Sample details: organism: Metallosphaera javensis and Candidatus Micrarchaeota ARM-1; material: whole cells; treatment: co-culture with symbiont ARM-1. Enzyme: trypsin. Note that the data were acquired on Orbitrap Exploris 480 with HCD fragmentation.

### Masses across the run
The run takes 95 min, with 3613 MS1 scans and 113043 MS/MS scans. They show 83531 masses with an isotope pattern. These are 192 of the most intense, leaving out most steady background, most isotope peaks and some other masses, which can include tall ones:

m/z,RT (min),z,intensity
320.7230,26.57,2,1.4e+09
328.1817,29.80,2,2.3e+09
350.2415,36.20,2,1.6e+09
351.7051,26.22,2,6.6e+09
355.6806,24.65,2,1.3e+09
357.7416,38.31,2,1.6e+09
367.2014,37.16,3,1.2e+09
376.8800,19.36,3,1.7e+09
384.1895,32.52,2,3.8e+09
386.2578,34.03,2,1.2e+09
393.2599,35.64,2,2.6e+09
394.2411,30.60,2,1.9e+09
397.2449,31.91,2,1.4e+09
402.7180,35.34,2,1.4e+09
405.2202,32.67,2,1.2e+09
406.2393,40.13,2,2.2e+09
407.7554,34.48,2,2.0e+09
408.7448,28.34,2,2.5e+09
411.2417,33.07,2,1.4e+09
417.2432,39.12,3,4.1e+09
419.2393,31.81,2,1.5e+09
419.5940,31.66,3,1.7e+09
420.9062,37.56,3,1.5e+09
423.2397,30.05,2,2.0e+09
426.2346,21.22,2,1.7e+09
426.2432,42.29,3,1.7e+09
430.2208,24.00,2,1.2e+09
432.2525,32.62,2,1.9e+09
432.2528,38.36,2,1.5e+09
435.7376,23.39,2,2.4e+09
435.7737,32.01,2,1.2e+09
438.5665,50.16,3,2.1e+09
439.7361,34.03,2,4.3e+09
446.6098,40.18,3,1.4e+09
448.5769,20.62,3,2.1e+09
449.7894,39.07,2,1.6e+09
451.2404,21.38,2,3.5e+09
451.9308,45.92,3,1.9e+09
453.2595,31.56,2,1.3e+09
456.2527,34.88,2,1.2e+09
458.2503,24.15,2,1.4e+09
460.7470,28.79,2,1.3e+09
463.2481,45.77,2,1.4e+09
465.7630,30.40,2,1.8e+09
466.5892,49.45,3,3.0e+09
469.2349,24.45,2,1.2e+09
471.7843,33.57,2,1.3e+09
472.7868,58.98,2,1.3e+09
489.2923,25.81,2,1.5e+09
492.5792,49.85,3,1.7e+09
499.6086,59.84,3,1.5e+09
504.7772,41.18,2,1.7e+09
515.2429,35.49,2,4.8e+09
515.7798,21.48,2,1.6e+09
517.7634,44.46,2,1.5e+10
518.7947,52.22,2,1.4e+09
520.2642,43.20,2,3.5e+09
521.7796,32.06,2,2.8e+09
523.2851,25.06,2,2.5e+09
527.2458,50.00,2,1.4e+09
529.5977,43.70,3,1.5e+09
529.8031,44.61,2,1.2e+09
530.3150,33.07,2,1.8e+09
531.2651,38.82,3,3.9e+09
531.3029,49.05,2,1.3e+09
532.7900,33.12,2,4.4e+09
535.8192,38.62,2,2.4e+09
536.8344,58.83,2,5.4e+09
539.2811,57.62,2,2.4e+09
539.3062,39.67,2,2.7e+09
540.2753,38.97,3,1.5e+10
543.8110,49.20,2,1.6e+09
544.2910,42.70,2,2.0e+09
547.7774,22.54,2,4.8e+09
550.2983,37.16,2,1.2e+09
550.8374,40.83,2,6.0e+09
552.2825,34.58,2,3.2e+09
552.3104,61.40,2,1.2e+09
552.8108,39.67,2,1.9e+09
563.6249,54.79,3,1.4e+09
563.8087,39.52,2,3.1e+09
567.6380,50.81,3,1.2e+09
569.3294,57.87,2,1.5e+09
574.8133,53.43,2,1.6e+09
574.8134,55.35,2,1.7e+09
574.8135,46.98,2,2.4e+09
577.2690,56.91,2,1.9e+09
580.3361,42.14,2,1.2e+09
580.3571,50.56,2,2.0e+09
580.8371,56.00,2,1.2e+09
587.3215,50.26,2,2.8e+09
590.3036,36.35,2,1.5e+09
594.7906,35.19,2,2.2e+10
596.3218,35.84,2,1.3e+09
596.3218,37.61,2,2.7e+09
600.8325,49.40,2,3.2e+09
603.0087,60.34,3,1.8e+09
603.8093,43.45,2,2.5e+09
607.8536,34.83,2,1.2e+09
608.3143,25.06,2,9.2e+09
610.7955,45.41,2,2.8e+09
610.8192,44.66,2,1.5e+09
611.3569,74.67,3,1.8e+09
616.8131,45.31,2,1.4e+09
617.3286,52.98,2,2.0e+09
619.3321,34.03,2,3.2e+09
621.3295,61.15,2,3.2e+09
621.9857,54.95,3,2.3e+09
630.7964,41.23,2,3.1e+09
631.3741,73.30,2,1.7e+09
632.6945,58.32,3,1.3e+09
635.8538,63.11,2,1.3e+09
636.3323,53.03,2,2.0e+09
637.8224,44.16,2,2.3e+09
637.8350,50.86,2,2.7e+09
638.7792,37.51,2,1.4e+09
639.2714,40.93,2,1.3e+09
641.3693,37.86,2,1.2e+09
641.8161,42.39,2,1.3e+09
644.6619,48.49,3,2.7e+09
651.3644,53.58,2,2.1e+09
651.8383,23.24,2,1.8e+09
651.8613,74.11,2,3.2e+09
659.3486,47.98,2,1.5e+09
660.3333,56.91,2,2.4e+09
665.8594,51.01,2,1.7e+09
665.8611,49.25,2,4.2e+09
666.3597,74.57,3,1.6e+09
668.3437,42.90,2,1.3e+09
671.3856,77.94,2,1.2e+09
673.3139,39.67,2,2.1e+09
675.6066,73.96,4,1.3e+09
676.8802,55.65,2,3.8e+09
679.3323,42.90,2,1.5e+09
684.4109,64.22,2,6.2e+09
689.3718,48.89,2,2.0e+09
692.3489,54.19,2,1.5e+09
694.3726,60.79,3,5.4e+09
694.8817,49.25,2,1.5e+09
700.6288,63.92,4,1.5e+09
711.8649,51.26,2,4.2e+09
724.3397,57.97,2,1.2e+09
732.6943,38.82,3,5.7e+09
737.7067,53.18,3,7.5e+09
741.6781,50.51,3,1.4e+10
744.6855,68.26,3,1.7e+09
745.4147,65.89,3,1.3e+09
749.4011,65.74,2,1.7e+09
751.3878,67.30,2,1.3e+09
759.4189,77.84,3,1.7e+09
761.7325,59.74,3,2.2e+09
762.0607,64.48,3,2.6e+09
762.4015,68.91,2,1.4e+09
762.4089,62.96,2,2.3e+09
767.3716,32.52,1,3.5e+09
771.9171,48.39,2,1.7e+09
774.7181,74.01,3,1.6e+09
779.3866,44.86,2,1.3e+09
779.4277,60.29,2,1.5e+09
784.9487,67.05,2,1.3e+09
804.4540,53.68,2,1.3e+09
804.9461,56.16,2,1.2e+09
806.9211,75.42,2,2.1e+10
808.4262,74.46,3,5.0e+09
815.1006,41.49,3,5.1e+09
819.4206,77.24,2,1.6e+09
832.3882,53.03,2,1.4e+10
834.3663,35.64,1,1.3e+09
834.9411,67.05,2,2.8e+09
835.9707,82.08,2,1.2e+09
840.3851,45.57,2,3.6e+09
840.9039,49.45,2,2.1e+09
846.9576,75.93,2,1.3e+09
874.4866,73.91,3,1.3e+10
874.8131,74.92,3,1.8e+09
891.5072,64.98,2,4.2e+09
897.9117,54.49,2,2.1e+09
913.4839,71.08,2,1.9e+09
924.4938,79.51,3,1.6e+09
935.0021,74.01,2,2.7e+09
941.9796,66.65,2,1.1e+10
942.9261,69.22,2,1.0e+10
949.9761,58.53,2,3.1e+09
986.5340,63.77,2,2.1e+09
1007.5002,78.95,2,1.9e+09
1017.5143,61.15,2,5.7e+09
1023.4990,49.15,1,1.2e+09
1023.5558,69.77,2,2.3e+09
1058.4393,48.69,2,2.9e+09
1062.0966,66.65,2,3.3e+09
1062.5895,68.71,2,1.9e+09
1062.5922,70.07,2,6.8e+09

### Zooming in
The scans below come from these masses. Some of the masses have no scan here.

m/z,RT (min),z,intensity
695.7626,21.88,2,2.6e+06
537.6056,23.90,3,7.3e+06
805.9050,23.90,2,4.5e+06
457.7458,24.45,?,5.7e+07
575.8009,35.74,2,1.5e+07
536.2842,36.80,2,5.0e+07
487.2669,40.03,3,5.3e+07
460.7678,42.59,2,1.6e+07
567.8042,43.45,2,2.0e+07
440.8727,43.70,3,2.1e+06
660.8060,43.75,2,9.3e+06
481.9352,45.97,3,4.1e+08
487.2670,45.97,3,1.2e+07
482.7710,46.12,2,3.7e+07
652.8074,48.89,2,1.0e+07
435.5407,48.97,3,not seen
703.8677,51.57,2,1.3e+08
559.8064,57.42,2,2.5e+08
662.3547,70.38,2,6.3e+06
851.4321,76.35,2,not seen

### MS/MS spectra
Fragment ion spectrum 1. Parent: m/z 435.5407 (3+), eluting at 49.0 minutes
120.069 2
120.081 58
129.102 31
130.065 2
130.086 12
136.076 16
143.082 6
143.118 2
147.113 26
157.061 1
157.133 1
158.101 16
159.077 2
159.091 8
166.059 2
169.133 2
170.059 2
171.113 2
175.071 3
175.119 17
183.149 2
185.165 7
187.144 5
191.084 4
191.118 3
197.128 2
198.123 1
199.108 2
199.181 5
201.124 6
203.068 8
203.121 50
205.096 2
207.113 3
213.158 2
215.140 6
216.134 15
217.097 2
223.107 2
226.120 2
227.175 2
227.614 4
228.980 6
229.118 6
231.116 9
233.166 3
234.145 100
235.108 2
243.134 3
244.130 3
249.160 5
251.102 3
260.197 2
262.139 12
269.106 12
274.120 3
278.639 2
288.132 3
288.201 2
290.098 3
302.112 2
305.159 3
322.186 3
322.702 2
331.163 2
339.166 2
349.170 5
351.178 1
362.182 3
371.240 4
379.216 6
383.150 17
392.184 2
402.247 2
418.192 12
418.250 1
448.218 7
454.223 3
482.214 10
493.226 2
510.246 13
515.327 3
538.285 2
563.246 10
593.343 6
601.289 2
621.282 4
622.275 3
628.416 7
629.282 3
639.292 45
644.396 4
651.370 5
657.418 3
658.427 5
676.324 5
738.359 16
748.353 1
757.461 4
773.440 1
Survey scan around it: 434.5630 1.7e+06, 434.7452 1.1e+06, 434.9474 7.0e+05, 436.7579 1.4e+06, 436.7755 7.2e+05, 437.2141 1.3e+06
Top hit: MHNVFLDWDK
Match confidence: near certain
Peak assignments:
immonium F: 120.081
y(1)-H2O+: 129.102
y(1)-NH3+: 130.086
y(1)+: 147.113
immonium W: 159.091
y(2)-H2O+: 244.130
y(2)+: 262.139
b(2)+: 269.106
int. HNV: 351.178
b(3)+: 383.150
y(3)+: 448.218
a(4)+: 454.223
b(4)+: 482.214
y(8)-NH3++: 510.246
y(4)+: 563.246
a(5)+: 601.289
b(5)+: 629.282
y(5)+: 676.324

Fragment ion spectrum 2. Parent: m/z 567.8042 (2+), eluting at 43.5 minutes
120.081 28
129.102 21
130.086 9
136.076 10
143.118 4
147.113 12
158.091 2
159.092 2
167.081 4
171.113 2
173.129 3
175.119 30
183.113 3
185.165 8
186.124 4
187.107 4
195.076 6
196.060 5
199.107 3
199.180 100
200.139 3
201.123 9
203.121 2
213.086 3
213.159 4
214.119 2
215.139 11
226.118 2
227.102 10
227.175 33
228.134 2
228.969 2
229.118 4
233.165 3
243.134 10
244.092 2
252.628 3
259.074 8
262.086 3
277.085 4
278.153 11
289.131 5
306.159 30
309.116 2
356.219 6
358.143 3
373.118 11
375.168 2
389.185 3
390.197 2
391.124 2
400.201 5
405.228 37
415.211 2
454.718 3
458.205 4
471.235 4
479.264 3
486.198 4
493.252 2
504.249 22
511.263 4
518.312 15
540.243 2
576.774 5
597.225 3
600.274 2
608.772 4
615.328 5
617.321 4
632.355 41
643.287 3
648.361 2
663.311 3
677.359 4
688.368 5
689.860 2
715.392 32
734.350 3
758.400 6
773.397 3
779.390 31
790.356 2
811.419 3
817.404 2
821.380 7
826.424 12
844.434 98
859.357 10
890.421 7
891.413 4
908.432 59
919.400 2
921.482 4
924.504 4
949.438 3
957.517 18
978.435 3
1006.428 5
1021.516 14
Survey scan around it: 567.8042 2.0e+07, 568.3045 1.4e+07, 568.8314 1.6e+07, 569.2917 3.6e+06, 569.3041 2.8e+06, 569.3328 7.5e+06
Top hit: LLEM[+15.9949]NLVMR
Match confidence: near certain
Peak assignments:
y(1)-NH3+: 158.091
y(1)+: 175.119
int. LV-CO: 185.165
a(2)+: 199.180
int. NL-CO: 200.139
int. LV: 213.159
int. LE-CO: 215.139
b(2)+: 227.175
int. NL: 228.134
int. LE: 243.134
int. EM[+15.9949]-H2O: 259.074
int. M[+15.9949]N: 262.086
int. EM[+15.9949]: 277.085
y(2)-NH3+: 289.131
y(2)+: 306.159
b(3)+: 356.219
int. M[+15.9949]NL: 375.168
y(6)++: 390.197
y(3)+: 405.228
y(7)++: 454.718
y(8)-CH4SO++: 479.264
y(8)++: 511.263
y(4)+: 518.312
b(5)-NH3+: 600.274
y(5)-NH3+: 615.328
y(5)+: 632.355
y(6)-CH4SO+: 715.392
y(6)+: 779.390
y(7)-CH4SO+: 844.434
y(7)-H2O+: 890.421
y(7)-NH3+: 891.413
y(7)+: 908.432
y(8)-CH4SO+: 957.517
y(8)+: 1021.516

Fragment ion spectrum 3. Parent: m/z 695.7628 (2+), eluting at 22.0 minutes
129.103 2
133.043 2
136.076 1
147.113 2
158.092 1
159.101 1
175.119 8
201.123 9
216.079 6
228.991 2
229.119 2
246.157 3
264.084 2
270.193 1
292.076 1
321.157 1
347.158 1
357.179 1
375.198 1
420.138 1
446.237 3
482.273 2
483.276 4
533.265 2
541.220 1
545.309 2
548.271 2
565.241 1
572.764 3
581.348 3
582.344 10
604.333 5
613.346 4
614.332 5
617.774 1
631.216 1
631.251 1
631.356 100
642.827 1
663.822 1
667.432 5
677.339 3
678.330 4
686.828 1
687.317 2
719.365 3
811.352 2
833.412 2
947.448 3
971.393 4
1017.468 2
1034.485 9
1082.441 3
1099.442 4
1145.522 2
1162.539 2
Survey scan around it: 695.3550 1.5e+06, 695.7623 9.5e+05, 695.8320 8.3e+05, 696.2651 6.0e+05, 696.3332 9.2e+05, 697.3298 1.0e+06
Top hit: C[+57.0215]MQC[+57.0215]DYTQER
Match confidence: likely
Peak assignments:
a(1)+: 133.043
immonium Y: 136.076
y(1)-NH3+: 158.092
y(1)+: 175.119
a(2)+: 264.084
b(2)+: 292.076
b(3)+: 420.138
y(4)+: 533.265
y(8)-H2O++: 541.220
y(5)-H2O+: 678.330
y(6)+: 811.352
y(7)+: 971.393
y(8)-NH3+: 1082.441
y(8)+: 1099.442

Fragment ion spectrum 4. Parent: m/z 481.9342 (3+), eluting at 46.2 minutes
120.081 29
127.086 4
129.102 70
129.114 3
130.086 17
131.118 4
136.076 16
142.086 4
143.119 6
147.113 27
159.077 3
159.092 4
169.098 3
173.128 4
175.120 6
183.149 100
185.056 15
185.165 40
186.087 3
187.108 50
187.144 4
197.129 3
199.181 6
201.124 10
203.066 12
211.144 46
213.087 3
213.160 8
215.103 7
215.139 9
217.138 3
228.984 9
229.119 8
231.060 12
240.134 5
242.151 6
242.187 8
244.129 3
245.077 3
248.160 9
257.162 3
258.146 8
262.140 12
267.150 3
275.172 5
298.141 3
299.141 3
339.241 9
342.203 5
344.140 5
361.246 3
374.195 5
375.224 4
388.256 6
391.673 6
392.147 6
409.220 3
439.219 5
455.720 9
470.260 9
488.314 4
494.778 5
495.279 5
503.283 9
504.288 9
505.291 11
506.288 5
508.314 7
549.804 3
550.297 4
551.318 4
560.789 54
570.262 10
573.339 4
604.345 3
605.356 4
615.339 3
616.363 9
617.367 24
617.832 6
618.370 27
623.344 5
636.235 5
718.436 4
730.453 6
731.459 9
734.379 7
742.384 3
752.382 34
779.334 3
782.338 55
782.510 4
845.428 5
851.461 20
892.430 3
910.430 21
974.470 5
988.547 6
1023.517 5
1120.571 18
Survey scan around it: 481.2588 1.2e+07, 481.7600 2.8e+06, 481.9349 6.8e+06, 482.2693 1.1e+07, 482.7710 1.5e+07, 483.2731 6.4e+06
Top hit: IPLPLKPDMYEK
Match confidence: near certain
Peak assignments:
y(1)-H2O+: 129.102
y(1)-NH3+: 130.086
immonium Y: 136.076
y(1)+: 147.113
a(2)+: 183.149
b(2)+: 211.144
y(2)-H2O+: 258.146
int. PLK: 339.241
y(9)+++: 374.195
y(6)++: 391.673
y(3)+: 439.219
y(7)++: 455.720
b(9)-NH3++: 494.778
b(9)-NH3++ isotope: 495.279
int. PLKPD: 551.318
y(9)++: 560.789
y(4)+: 570.262
int. PDMYE: 636.235
y(6)+: 782.338
y(7)-H2O+: 892.430
y(7)+: 910.430
b(9)-NH3+: 988.547
y(8)+: 1023.517
y(9)+: 1120.571

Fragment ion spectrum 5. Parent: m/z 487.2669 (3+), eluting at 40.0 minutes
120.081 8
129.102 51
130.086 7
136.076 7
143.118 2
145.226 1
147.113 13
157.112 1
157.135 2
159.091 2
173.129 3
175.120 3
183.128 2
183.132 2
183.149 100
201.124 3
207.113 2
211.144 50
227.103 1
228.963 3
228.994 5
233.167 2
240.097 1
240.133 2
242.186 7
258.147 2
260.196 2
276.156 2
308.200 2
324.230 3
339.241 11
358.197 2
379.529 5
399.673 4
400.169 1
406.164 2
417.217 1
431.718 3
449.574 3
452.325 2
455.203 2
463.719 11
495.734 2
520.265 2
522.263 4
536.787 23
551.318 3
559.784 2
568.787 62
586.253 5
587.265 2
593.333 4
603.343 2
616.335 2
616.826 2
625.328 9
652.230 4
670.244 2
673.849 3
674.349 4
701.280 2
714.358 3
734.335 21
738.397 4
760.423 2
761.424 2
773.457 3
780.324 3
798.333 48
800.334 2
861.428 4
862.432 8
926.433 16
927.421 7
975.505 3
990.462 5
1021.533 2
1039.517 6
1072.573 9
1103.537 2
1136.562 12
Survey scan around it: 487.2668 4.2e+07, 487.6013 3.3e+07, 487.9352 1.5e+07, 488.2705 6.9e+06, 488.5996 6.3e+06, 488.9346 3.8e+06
Compared with scan 4, the neutral mass is about 16.00 Da heavier. Recurring here: scan 4's b(2)+ and y(1)+. Shifted by that mass, divided by the ion's charge: that scan's y(4)+ to 586.253, y(6)+ to 798.333, y(6)++ to 399.673, y(7)+ to 926.433, y(7)++ to 463.719.
Top hit: IPLPLKPDM[+15.9949]YEK
Match confidence: near certain
Peak assignments:
y(1)-H2O+: 129.102
y(1)-NH3+: 130.086
immonium Y: 136.076
y(1)+: 147.113
a(2)+: 183.149
b(2)+: 211.144
int. LK: 242.186
y(2)-H2O+: 258.147
y(2)+: 276.156
int. PLP: 308.200
b(3)+: 324.230
int. PLK: 339.241
y(9)+++: 379.529
y(6)++: 399.673
y(7)-CH4SO++: 431.718
y(11)+++: 449.574
int. LPLK: 452.325
y(7)-NH3++: 455.203
y(7)++: 463.719
y(8)++: 520.265
y(9)-CH4SO++: 536.787
int. PLKPD: 551.318
y(9)-H2O++: 559.784
y(9)++: 568.787
y(4)+: 586.253
y(10)-CH4SO++: 593.333
y(10)-NH3++: 616.826
y(10)++: 625.328
int. PDM[+15.9949]YE: 652.230
y(11)++: 673.849
y(11)++ isotope: 674.349
y(5)+: 701.280
y(6)-CH4SO+: 734.335
y(6)-H2O+: 780.324
y(6)+: 798.333
y(7)-CH4SO+: 862.432
y(7)+: 926.433
y(8)+: 1039.517
y(9)-CH4SO+: 1072.573
y(9)+: 1136.562

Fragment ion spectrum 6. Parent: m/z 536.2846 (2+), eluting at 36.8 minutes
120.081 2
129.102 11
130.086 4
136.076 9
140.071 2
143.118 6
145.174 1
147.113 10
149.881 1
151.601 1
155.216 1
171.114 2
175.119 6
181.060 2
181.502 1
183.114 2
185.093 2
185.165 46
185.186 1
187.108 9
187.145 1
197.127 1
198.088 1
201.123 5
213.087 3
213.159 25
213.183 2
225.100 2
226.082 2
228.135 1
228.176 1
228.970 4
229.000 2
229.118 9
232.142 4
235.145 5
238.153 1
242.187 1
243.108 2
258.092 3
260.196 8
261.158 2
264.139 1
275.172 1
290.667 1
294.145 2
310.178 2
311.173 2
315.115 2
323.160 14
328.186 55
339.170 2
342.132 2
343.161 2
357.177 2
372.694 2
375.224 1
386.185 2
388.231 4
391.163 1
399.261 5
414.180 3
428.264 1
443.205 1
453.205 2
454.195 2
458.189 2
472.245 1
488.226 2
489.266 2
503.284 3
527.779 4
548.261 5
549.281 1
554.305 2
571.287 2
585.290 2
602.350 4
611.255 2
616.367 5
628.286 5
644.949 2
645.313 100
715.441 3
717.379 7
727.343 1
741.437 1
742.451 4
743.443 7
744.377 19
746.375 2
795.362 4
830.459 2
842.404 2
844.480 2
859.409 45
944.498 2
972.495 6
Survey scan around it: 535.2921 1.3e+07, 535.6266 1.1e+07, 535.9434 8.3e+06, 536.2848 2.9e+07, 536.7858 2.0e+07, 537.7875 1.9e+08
Top hit: VLDVPC[+57.0215]GVGR
Match confidence: near certain
Peak assignments:
y(1)+: 175.119
a(2)+: 185.165
int. VP: 197.127
int. LD-CO: 201.123
b(2)+: 213.159
int. LD: 229.118
y(2)+: 232.142
int. PC[+57.0215]: 258.092
b(3)-H2O+: 310.178
y(6)++: 323.160
b(3)+: 328.186
y(7)++: 372.694
y(4)+: 388.231
int. VPC[+57.0215]G: 414.180
y(5)+: 548.261
y(6)-NH3+: 628.286
y(6)+: 645.313
y(7)+: 744.377
y(8)+: 859.409
y(9)+: 972.495

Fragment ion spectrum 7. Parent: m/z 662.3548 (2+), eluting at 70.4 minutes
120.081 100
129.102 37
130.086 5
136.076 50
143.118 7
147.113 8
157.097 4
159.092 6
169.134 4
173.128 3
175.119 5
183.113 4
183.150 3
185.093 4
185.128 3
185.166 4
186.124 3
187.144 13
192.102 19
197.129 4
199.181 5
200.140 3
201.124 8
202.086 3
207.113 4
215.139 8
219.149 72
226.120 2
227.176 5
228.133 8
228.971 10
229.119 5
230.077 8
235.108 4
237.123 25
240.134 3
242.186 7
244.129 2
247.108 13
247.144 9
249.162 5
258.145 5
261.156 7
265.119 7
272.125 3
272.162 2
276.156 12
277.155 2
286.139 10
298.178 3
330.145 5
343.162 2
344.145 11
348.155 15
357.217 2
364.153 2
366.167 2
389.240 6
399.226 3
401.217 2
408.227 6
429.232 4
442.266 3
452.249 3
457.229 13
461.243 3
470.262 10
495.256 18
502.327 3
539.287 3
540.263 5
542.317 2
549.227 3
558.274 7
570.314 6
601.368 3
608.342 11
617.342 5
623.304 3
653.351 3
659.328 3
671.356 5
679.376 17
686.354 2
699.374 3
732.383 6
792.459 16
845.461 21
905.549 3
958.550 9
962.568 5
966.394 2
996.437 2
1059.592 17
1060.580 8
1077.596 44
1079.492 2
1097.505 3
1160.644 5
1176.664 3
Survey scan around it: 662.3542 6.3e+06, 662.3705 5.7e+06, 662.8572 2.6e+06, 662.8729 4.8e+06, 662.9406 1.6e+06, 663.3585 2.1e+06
Top hit: YTTIIDDILKE
Match confidence: near certain
Peak assignments:
immonium Y: 136.076
a(2)+: 237.123
b(2)-H2O+: 247.108
y(2)-H2O+: 258.145
b(2)+: 265.119
y(2)+: 276.156
int. IDD: 344.145
b(3)-H2O+: 348.155
b(3)+: 366.167
y(3)+: 389.240
int. IIDD: 457.229
b(4)-H2O+: 461.243
y(4)+: 502.327
y(5)+: 617.342
p-H2O++: 653.351
y(6)+: 732.383
y(7)+: 845.461
y(8)+: 958.550
y(9)+: 1059.592
y(10)+: 1160.644
b(10)+: 1176.664

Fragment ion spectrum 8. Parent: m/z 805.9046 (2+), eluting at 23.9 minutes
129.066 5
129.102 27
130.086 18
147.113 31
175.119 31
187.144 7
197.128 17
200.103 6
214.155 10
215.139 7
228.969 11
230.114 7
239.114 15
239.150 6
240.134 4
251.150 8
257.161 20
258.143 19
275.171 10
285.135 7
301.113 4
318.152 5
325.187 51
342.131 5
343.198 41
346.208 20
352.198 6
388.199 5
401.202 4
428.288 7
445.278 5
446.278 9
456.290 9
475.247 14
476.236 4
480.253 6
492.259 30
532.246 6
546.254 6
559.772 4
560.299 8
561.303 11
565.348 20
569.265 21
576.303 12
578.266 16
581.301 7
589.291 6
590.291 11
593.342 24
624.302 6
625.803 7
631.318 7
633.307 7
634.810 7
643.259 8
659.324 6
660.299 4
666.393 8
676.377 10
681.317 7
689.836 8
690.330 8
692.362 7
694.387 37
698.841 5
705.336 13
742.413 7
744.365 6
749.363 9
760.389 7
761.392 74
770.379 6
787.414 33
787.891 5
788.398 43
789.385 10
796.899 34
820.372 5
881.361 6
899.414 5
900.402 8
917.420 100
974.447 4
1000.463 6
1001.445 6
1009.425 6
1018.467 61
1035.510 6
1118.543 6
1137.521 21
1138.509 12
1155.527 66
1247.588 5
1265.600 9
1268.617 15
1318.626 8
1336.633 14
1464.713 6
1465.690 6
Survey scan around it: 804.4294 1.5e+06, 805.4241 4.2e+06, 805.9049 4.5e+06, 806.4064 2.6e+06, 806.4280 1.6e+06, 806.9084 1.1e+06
Top hit: LTQIHTPDETEAQK
Match confidence: near certain
Peak assignments:
y(1)-H2O+: 129.102
y(1)-NH3+: 130.086
y(1)+: 147.113
a(2)+: 187.144
b(2)-H2O+: 197.128
int. AQ: 200.103
b(2)+: 215.139
int. TQ: 230.114
int. HT: 239.114
int. IH: 251.150
y(2)-H2O+: 257.161
y(2)-NH3+: 258.143
y(2)+: 275.171
b(3)-H2O+: 325.187
int. PDE: 342.131
b(3)+: 343.198
y(3)+: 346.208
int. IHT: 352.198
y(4)+: 475.247
int. TQIH: 480.253
b(10)-H2O++: 559.772
a(5)+: 565.348
y(10)-H2O++: 569.265
y(5)+: 576.303
y(10)++: 578.266
b(5)+: 593.342
b(11)-H2O++: 624.302
y(11)-H2O++: 625.803
b(11)++: 633.307
y(11)++: 634.810
int. PDETEA: 643.259
a(6)+: 666.393
b(6)-H2O+: 676.377
y(12)-H2O++: 689.836
y(12)-NH3++: 690.330
b(6)+: 694.387
y(12)++: 698.841
y(6)+: 705.336
y(13)++: 749.363
p-H2O++: 796.899
y(7)+: 820.372
y(8)-H2O+: 899.414
y(8)-NH3+: 900.402
y(8)+: 917.420
y(9)-H2O+: 1000.463
y(9)-NH3+: 1001.445
y(9)+: 1018.467
b(9)+: 1035.510
b(10)-H2O+: 1118.543
y(10)-H2O+: 1137.521
y(10)-NH3+: 1138.509
y(10)+: 1155.527
b(11)-H2O+: 1247.588
b(11)+: 1265.600
y(11)+: 1268.617
b(12)-H2O+: 1318.626
b(12)+: 1336.633

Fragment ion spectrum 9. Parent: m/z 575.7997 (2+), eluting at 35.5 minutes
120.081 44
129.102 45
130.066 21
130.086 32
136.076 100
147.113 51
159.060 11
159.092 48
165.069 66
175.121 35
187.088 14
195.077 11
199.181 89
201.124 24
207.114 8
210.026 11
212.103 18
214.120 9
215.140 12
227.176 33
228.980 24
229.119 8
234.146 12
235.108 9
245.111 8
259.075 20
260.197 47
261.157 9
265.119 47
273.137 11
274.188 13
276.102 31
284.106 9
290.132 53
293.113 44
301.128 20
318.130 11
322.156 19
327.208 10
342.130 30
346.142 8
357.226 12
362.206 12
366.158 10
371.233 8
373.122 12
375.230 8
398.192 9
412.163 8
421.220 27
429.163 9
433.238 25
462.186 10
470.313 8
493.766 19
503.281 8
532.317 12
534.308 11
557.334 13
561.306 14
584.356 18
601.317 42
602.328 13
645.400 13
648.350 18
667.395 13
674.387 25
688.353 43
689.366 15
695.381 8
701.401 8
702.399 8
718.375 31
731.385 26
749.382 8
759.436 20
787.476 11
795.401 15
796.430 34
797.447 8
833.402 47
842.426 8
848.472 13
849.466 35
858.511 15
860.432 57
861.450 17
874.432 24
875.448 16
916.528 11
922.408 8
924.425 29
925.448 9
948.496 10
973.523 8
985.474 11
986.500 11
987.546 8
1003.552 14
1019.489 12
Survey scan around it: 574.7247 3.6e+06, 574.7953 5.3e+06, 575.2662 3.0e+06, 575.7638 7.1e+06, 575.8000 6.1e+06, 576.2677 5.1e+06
Relative to scan 2, this peptide measures about 15.99 Da heavier. Recurring here: scan 2's b(2)+ and y(1)+. Shifted by that mass, divided by the ion's charge: scan 2's y(2)+ to 322.156, y(3)+ to 421.220, y(4)+ to 534.308, y(5)+ to 648.350, y(6)++ to 398.192.
Top hit: LLEM[+15.9949]NLVM[+15.9949]R
Match confidence: very likely
Peak assignments:
y(1)+: 175.121
a(2)+: 199.181
b(2)+: 227.176
y(2)+: 322.156
y(3)-CH4SO+: 357.226
y(6)++: 398.192
y(3)+: 421.220
y(4)+: 534.308
y(5)-CH4SO+: 584.356
y(5)+: 648.350
y(6)-CH4SO+: 731.385
y(7)-CH4SO+: 860.432
y(7)+: 924.425
y(8)-H2O+: 1019.489
Likely interfering peptide: YEVNLVATNK (2+, m/z 575.81): y(1)+ 147.113, y(2)+ 261.157, b(2)+ 293.113, y(3)+ 362.206, y(4)+ 433.238, b(6)+ 718.375, y(7)+ 759.436, y(8)+ 858.511, y(9)+ 987.546

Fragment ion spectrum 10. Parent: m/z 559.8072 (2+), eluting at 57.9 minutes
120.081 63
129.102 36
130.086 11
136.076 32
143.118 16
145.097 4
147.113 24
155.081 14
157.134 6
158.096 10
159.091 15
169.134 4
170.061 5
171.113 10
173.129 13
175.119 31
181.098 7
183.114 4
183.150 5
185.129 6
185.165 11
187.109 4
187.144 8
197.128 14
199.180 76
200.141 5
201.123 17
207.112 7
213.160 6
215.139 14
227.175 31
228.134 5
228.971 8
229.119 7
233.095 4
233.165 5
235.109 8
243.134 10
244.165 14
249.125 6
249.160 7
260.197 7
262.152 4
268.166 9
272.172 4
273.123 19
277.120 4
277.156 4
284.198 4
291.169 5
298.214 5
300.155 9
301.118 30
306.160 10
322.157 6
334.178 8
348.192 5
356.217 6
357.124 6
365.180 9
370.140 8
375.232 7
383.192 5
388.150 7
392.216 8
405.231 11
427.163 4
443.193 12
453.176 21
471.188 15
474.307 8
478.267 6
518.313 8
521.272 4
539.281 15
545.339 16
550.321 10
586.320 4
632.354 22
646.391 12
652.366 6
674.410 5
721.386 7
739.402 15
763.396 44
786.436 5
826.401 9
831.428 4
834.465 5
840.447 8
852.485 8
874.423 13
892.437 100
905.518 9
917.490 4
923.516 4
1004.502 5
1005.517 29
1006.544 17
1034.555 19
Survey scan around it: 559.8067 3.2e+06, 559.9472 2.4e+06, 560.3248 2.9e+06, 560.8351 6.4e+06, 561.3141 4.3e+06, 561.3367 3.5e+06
Relative to scan 2, this peptide measures about 15.99 Da lighter. The peaks in common include that scan's b(2)+, b(3)+, y(1)+, y(2)+, y(3)+, y(4)+ and y(5)+. Moved by the same mass: scan 2's y(6)+ to 763.396, y(7)+ to 892.437, y(8)+ to 1005.517.
Top hit: LLEMNLVMR
Match confidence: near certain
Peak assignments:
y(1)+: 175.119
a(2)+: 199.180
b(2)+: 227.175
y(2)+: 306.160
b(3)+: 356.217
y(3)+: 405.231
y(4)+: 518.313
y(5)+: 632.354
y(6)+: 763.396
y(7)-H2O+: 874.423
y(7)+: 892.437
y(8)+: 1005.517

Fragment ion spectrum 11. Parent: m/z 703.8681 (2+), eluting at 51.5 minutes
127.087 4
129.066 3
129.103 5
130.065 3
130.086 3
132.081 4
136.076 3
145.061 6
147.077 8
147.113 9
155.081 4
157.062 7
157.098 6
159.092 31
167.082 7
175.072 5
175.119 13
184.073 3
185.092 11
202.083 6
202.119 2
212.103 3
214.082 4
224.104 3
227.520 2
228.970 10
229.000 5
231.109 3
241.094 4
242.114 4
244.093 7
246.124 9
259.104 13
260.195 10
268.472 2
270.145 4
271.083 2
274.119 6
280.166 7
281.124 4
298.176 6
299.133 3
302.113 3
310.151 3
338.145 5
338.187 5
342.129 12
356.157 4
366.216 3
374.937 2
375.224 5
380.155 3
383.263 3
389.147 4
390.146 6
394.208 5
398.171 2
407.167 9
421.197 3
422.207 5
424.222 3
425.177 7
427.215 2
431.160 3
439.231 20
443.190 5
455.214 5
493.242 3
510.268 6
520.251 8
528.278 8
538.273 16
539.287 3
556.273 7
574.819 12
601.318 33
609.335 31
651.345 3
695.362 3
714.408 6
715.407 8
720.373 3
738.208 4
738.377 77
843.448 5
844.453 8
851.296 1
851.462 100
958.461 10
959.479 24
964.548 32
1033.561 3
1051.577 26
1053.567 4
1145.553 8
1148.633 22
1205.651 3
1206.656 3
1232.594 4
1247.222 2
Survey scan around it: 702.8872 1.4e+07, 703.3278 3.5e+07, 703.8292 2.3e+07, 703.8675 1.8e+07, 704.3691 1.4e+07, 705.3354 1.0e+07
Top hit: SGGGPSLIEAVTYR
Match confidence: near certain
Peak assignments:
int. GP-CO: 127.087
immonium Y: 136.076
b(2)+: 145.061
int. GP: 155.081
int. PS-CO: 157.098
int. PS-H2O: 167.082
y(1)+: 175.119
b(3)-H2O+: 184.073
int. PS: 185.092
b(3)+: 202.083
int. GGP: 212.103
int. GPS-H2O: 224.104
a(4)+: 231.109
b(4)-H2O+: 241.094
int. GPS: 242.114
b(4)+: 259.104
int. PSL-H2O: 280.166
int. PSL: 298.176
int. GGPS: 299.133
b(5)-H2O+: 338.145
b(5)+: 356.157
y(3)-NH3+: 422.207
b(6)-H2O+: 425.177
y(3)+: 439.231
b(6)+: 443.190
a(7)+: 528.278
b(7)+: 556.273
y(10)++: 574.819
y(5)+: 609.335
b(8)-H2O+: 651.345
p-NH3++: 695.362
y(6)-H2O+: 720.373
y(6)+: 738.377
y(7)+: 851.462
y(8)+: 964.548
y(9)-H2O+: 1033.561
y(9)+: 1051.577
y(10)+: 1148.633
y(11)+: 1205.651
y(11)+ isotope: 1206.656

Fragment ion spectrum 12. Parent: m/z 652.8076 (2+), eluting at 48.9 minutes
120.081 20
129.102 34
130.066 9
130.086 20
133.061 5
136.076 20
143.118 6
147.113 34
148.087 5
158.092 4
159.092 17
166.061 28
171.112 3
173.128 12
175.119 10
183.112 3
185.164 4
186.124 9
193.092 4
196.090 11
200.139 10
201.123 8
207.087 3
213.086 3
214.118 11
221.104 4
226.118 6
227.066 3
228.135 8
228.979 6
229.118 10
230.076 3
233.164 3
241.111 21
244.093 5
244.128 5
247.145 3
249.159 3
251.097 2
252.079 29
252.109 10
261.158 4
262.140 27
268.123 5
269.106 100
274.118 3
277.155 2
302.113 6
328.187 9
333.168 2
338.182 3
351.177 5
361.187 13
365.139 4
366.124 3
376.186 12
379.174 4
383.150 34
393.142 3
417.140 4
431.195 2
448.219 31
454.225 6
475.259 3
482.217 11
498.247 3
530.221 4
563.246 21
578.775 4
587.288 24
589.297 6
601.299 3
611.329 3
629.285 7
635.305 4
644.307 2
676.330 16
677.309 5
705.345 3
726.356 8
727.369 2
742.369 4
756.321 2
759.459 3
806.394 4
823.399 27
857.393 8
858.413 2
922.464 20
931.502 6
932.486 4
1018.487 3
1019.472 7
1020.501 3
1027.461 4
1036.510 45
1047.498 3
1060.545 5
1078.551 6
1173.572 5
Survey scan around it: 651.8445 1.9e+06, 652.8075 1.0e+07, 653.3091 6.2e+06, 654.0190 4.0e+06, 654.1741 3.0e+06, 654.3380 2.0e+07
Same neutral mass as scan 1, in a different charge state and at about the same time. Recurring here: that scan's b(3)+, b(4)+, b(5)+, y(1)+, y(2)+, y(3)+, y(4)+ and y(5)+.
Top hit: MHNVFLDWDK
Match confidence: near certain
Peak assignments:
immonium F: 120.081
y(1)-H2O+: 129.102
y(1)-NH3+: 130.086
y(1)+: 147.113
immonium W: 159.092
int. NV-CO: 186.124
int. LD-CO: 201.123
int. NV: 214.118
int. LD: 229.118
int. FL-CO: 233.164
a(2)+: 241.111
y(2)-H2O+: 244.128
int. VF: 247.145
b(2)-H2O+: 251.097
int. HN: 252.109
int. FL: 261.158
y(2)+: 262.140
b(2)+: 269.106
int. DW-CO: 274.118
int. DW: 302.113
int. HNV: 351.177
int. NVF: 361.187
b(3)-H2O+: 365.139
b(3)-NH3+: 366.124
int. FLD: 376.186
b(3)+: 383.150
int. DWD: 417.140
y(3)-NH3+: 431.195
y(3)+: 448.219
a(4)+: 454.225
b(4)+: 482.217
int. HNVF: 498.247
int. LDWD: 530.221
y(4)+: 563.246
y(9)-NH3++: 578.775
y(9)++: 587.288
b(5)+: 629.285
y(5)+: 676.330
b(6)+: 742.369
y(6)+: 823.399
b(7)+: 857.393
y(7)+: 922.464
y(8)+: 1036.510
y(9)+: 1173.572

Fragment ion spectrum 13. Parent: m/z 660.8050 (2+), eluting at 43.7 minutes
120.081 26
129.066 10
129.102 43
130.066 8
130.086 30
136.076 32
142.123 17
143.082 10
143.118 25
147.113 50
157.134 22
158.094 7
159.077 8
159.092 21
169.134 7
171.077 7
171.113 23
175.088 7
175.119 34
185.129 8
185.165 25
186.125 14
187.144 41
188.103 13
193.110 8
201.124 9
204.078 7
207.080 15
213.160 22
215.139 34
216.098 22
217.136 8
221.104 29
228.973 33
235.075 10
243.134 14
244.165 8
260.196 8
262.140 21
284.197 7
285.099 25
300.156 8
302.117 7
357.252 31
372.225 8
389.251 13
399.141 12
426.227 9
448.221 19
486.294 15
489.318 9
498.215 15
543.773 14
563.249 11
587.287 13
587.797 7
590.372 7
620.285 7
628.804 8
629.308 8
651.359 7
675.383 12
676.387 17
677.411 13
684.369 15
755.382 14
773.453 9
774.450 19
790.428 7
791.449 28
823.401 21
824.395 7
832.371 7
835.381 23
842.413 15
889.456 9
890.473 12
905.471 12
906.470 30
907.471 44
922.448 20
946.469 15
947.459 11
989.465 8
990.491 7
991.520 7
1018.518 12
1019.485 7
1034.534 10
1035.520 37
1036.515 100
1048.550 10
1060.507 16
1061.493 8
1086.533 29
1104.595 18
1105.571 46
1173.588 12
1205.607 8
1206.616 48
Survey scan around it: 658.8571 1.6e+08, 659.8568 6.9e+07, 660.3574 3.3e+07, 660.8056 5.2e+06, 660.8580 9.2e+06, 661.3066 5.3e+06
Compared with scan 12, this peptide measures about 15.99 Da heavier. Recurring here: scan 12's y(1)+, y(2)+, y(3)+, y(4)+, y(6)+, y(8)+ and y(9)++. Shifted by that mass: that scan's b(4)+ to 498.215.
Top hit: M[+15.9949]HNVFLDWDK
Match confidence: near certain
Peak assignments:
immonium F: 120.081
y(1)-H2O+: 129.102
y(1)-NH3+: 130.086
y(1)+: 147.113
immonium W: 159.092
b(2)-CH4SO+: 221.104
y(2)+: 262.140
y(3)+: 448.221
b(4)+: 498.215
y(4)+: 563.249
y(9)++: 587.287
y(6)+: 823.401
y(8)-NH3+: 1019.485
y(8)+: 1036.515

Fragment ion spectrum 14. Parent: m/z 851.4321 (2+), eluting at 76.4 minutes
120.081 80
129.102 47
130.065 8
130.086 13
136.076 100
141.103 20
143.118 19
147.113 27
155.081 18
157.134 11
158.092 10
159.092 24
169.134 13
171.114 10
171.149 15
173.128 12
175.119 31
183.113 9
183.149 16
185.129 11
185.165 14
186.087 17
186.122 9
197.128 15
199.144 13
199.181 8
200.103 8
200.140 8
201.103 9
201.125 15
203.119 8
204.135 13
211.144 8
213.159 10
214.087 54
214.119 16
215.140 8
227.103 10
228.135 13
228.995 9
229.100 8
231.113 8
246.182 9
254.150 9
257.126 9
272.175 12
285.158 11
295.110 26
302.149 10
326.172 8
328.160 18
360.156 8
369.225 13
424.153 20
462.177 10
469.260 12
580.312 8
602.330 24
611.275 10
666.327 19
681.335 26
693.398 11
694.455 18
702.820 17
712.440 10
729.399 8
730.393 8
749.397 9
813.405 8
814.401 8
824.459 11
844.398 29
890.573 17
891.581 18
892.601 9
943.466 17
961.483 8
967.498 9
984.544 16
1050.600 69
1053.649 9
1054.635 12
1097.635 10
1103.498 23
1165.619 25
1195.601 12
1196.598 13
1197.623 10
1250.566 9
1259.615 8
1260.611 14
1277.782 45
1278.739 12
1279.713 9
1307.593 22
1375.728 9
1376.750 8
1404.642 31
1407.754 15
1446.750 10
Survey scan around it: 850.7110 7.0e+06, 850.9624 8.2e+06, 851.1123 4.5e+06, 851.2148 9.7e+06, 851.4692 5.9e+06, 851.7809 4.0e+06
Top hit: FM[+15.9949]EIDPLFLEYLR
Match confidence: near certain
Peak assignments:
immonium F: 120.081
immonium Y: 136.076
y(1)-NH3+: 158.092
y(1)+: 175.119
b(2)-CH4SO+: 231.113
b(2)+: 295.110
int. IDP: 326.172
b(3)-CH4SO+: 360.156
b(3)+: 424.153
y(4)+: 580.312
y(5)+: 693.398
b(7)-H2O+: 844.398
y(8)+: 1050.600
y(9)+: 1165.619
y(11)+: 1407.754

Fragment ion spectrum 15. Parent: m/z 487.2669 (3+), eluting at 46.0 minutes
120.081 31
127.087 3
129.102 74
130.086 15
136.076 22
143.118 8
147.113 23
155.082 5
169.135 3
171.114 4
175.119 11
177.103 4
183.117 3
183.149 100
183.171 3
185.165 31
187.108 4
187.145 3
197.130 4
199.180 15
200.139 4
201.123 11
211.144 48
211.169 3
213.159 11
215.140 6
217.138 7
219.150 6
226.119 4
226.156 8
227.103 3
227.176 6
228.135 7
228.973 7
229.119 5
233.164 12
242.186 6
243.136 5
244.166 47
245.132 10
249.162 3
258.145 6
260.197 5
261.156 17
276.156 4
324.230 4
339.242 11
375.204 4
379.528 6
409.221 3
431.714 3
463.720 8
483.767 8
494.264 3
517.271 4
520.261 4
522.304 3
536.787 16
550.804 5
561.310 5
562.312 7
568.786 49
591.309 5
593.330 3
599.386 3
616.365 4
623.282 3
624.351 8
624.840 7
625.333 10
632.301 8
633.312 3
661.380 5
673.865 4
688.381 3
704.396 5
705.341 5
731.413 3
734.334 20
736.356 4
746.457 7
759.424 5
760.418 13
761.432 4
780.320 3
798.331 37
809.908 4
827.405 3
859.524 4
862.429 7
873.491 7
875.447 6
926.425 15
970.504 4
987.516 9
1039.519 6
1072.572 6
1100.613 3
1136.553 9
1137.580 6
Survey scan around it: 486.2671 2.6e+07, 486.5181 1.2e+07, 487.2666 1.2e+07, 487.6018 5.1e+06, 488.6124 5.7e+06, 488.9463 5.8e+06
The same precursor as scan 5, but 6 min later. Recurring here: scan 5's y(7)++, y(8)+, y(8)++, y(9)+, y(9)++, y(9)+++, y(10)++ and y(11)++.
Top hit: IPLPLKPDM[+15.9949]YEK
Match confidence: near certain
Peak assignments:
y(1)-H2O+: 129.102
y(1)-NH3+: 130.086
immonium Y: 136.076
y(1)+: 147.113
a(2)+: 183.149
b(2)+: 211.144
y(2)-H2O+: 258.145
y(2)+: 276.156
b(3)+: 324.230
int. PLK: 339.242
y(9)+++: 379.528
y(7)++: 463.720
y(8)++: 520.261
y(9)-CH4SO++: 536.787
y(9)++: 568.786
y(10)-CH4SO++: 593.330
y(10)++: 625.333
y(11)++: 673.865
y(6)-CH4SO+: 734.334
y(6)-H2O+: 780.320
y(6)+: 798.331
y(7)-CH4SO+: 862.429
y(7)+: 926.425
y(8)+: 1039.519
y(9)-CH4SO+: 1072.572
y(9)+: 1136.553

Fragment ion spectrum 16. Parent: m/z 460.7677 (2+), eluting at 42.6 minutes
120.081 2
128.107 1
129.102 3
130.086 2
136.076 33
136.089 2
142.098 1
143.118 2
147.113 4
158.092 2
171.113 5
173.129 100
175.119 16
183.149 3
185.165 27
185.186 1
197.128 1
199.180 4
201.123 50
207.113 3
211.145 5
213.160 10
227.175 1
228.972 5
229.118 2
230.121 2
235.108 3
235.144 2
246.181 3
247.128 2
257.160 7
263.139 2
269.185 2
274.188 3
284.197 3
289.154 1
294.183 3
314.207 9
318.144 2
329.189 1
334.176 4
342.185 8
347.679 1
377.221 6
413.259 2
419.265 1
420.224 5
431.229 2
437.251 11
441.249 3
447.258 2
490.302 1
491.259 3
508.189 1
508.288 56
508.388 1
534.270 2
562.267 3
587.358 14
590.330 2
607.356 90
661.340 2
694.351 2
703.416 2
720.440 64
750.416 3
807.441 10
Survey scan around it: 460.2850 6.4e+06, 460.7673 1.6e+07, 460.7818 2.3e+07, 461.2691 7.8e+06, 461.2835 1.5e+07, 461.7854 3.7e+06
Top hit: IGYPIMVK
Match confidence: very likely
Peak assignments:
y(1)-H2O+: 129.102
y(1)-NH3+: 130.086
immonium Y: 136.076
a(2)+: 143.118
y(1)+: 147.113
b(2)+: 171.113
y(2)+: 246.181
y(5)++: 294.183
b(3)+: 334.176
y(3)+: 377.221
b(4)+: 431.229
y(4)+: 490.302
y(5)+: 587.358
y(6)+: 750.416
y(7)+: 807.441

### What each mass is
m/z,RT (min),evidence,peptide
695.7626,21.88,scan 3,C[+57.0215]MQC[+57.0215]DYTQER (uncertain)
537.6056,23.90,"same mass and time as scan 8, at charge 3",LTQIHTPDETEAQK
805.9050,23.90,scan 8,LTQIHTPDETEAQK
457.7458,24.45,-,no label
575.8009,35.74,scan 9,LLEM[+15.9949]NLVM[+15.9949]R
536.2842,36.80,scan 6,VLDVPC[+57.0215]GVGR
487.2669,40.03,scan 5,IPLPLKPDM[+15.9949]YEK
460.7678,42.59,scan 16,IGYPIMVK
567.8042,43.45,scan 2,LLEM[+15.9949]NLVMR
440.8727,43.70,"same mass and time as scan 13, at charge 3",M[+15.9949]HNVFLDWDK
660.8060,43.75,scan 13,M[+15.9949]HNVFLDWDK
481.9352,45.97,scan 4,IPLPLKPDMYEK
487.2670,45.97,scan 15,IPLPLKPDM[+15.9949]YEK
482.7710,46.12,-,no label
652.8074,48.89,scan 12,MHNVFLDWDK
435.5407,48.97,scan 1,MHNVFLDWDK
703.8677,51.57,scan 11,SGGGPSLIEAVTYR
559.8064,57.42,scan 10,LLEMNLVMR
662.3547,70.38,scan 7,YTTIIDDILKE
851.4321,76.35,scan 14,FM[+15.9949]EIDPLFLEYLR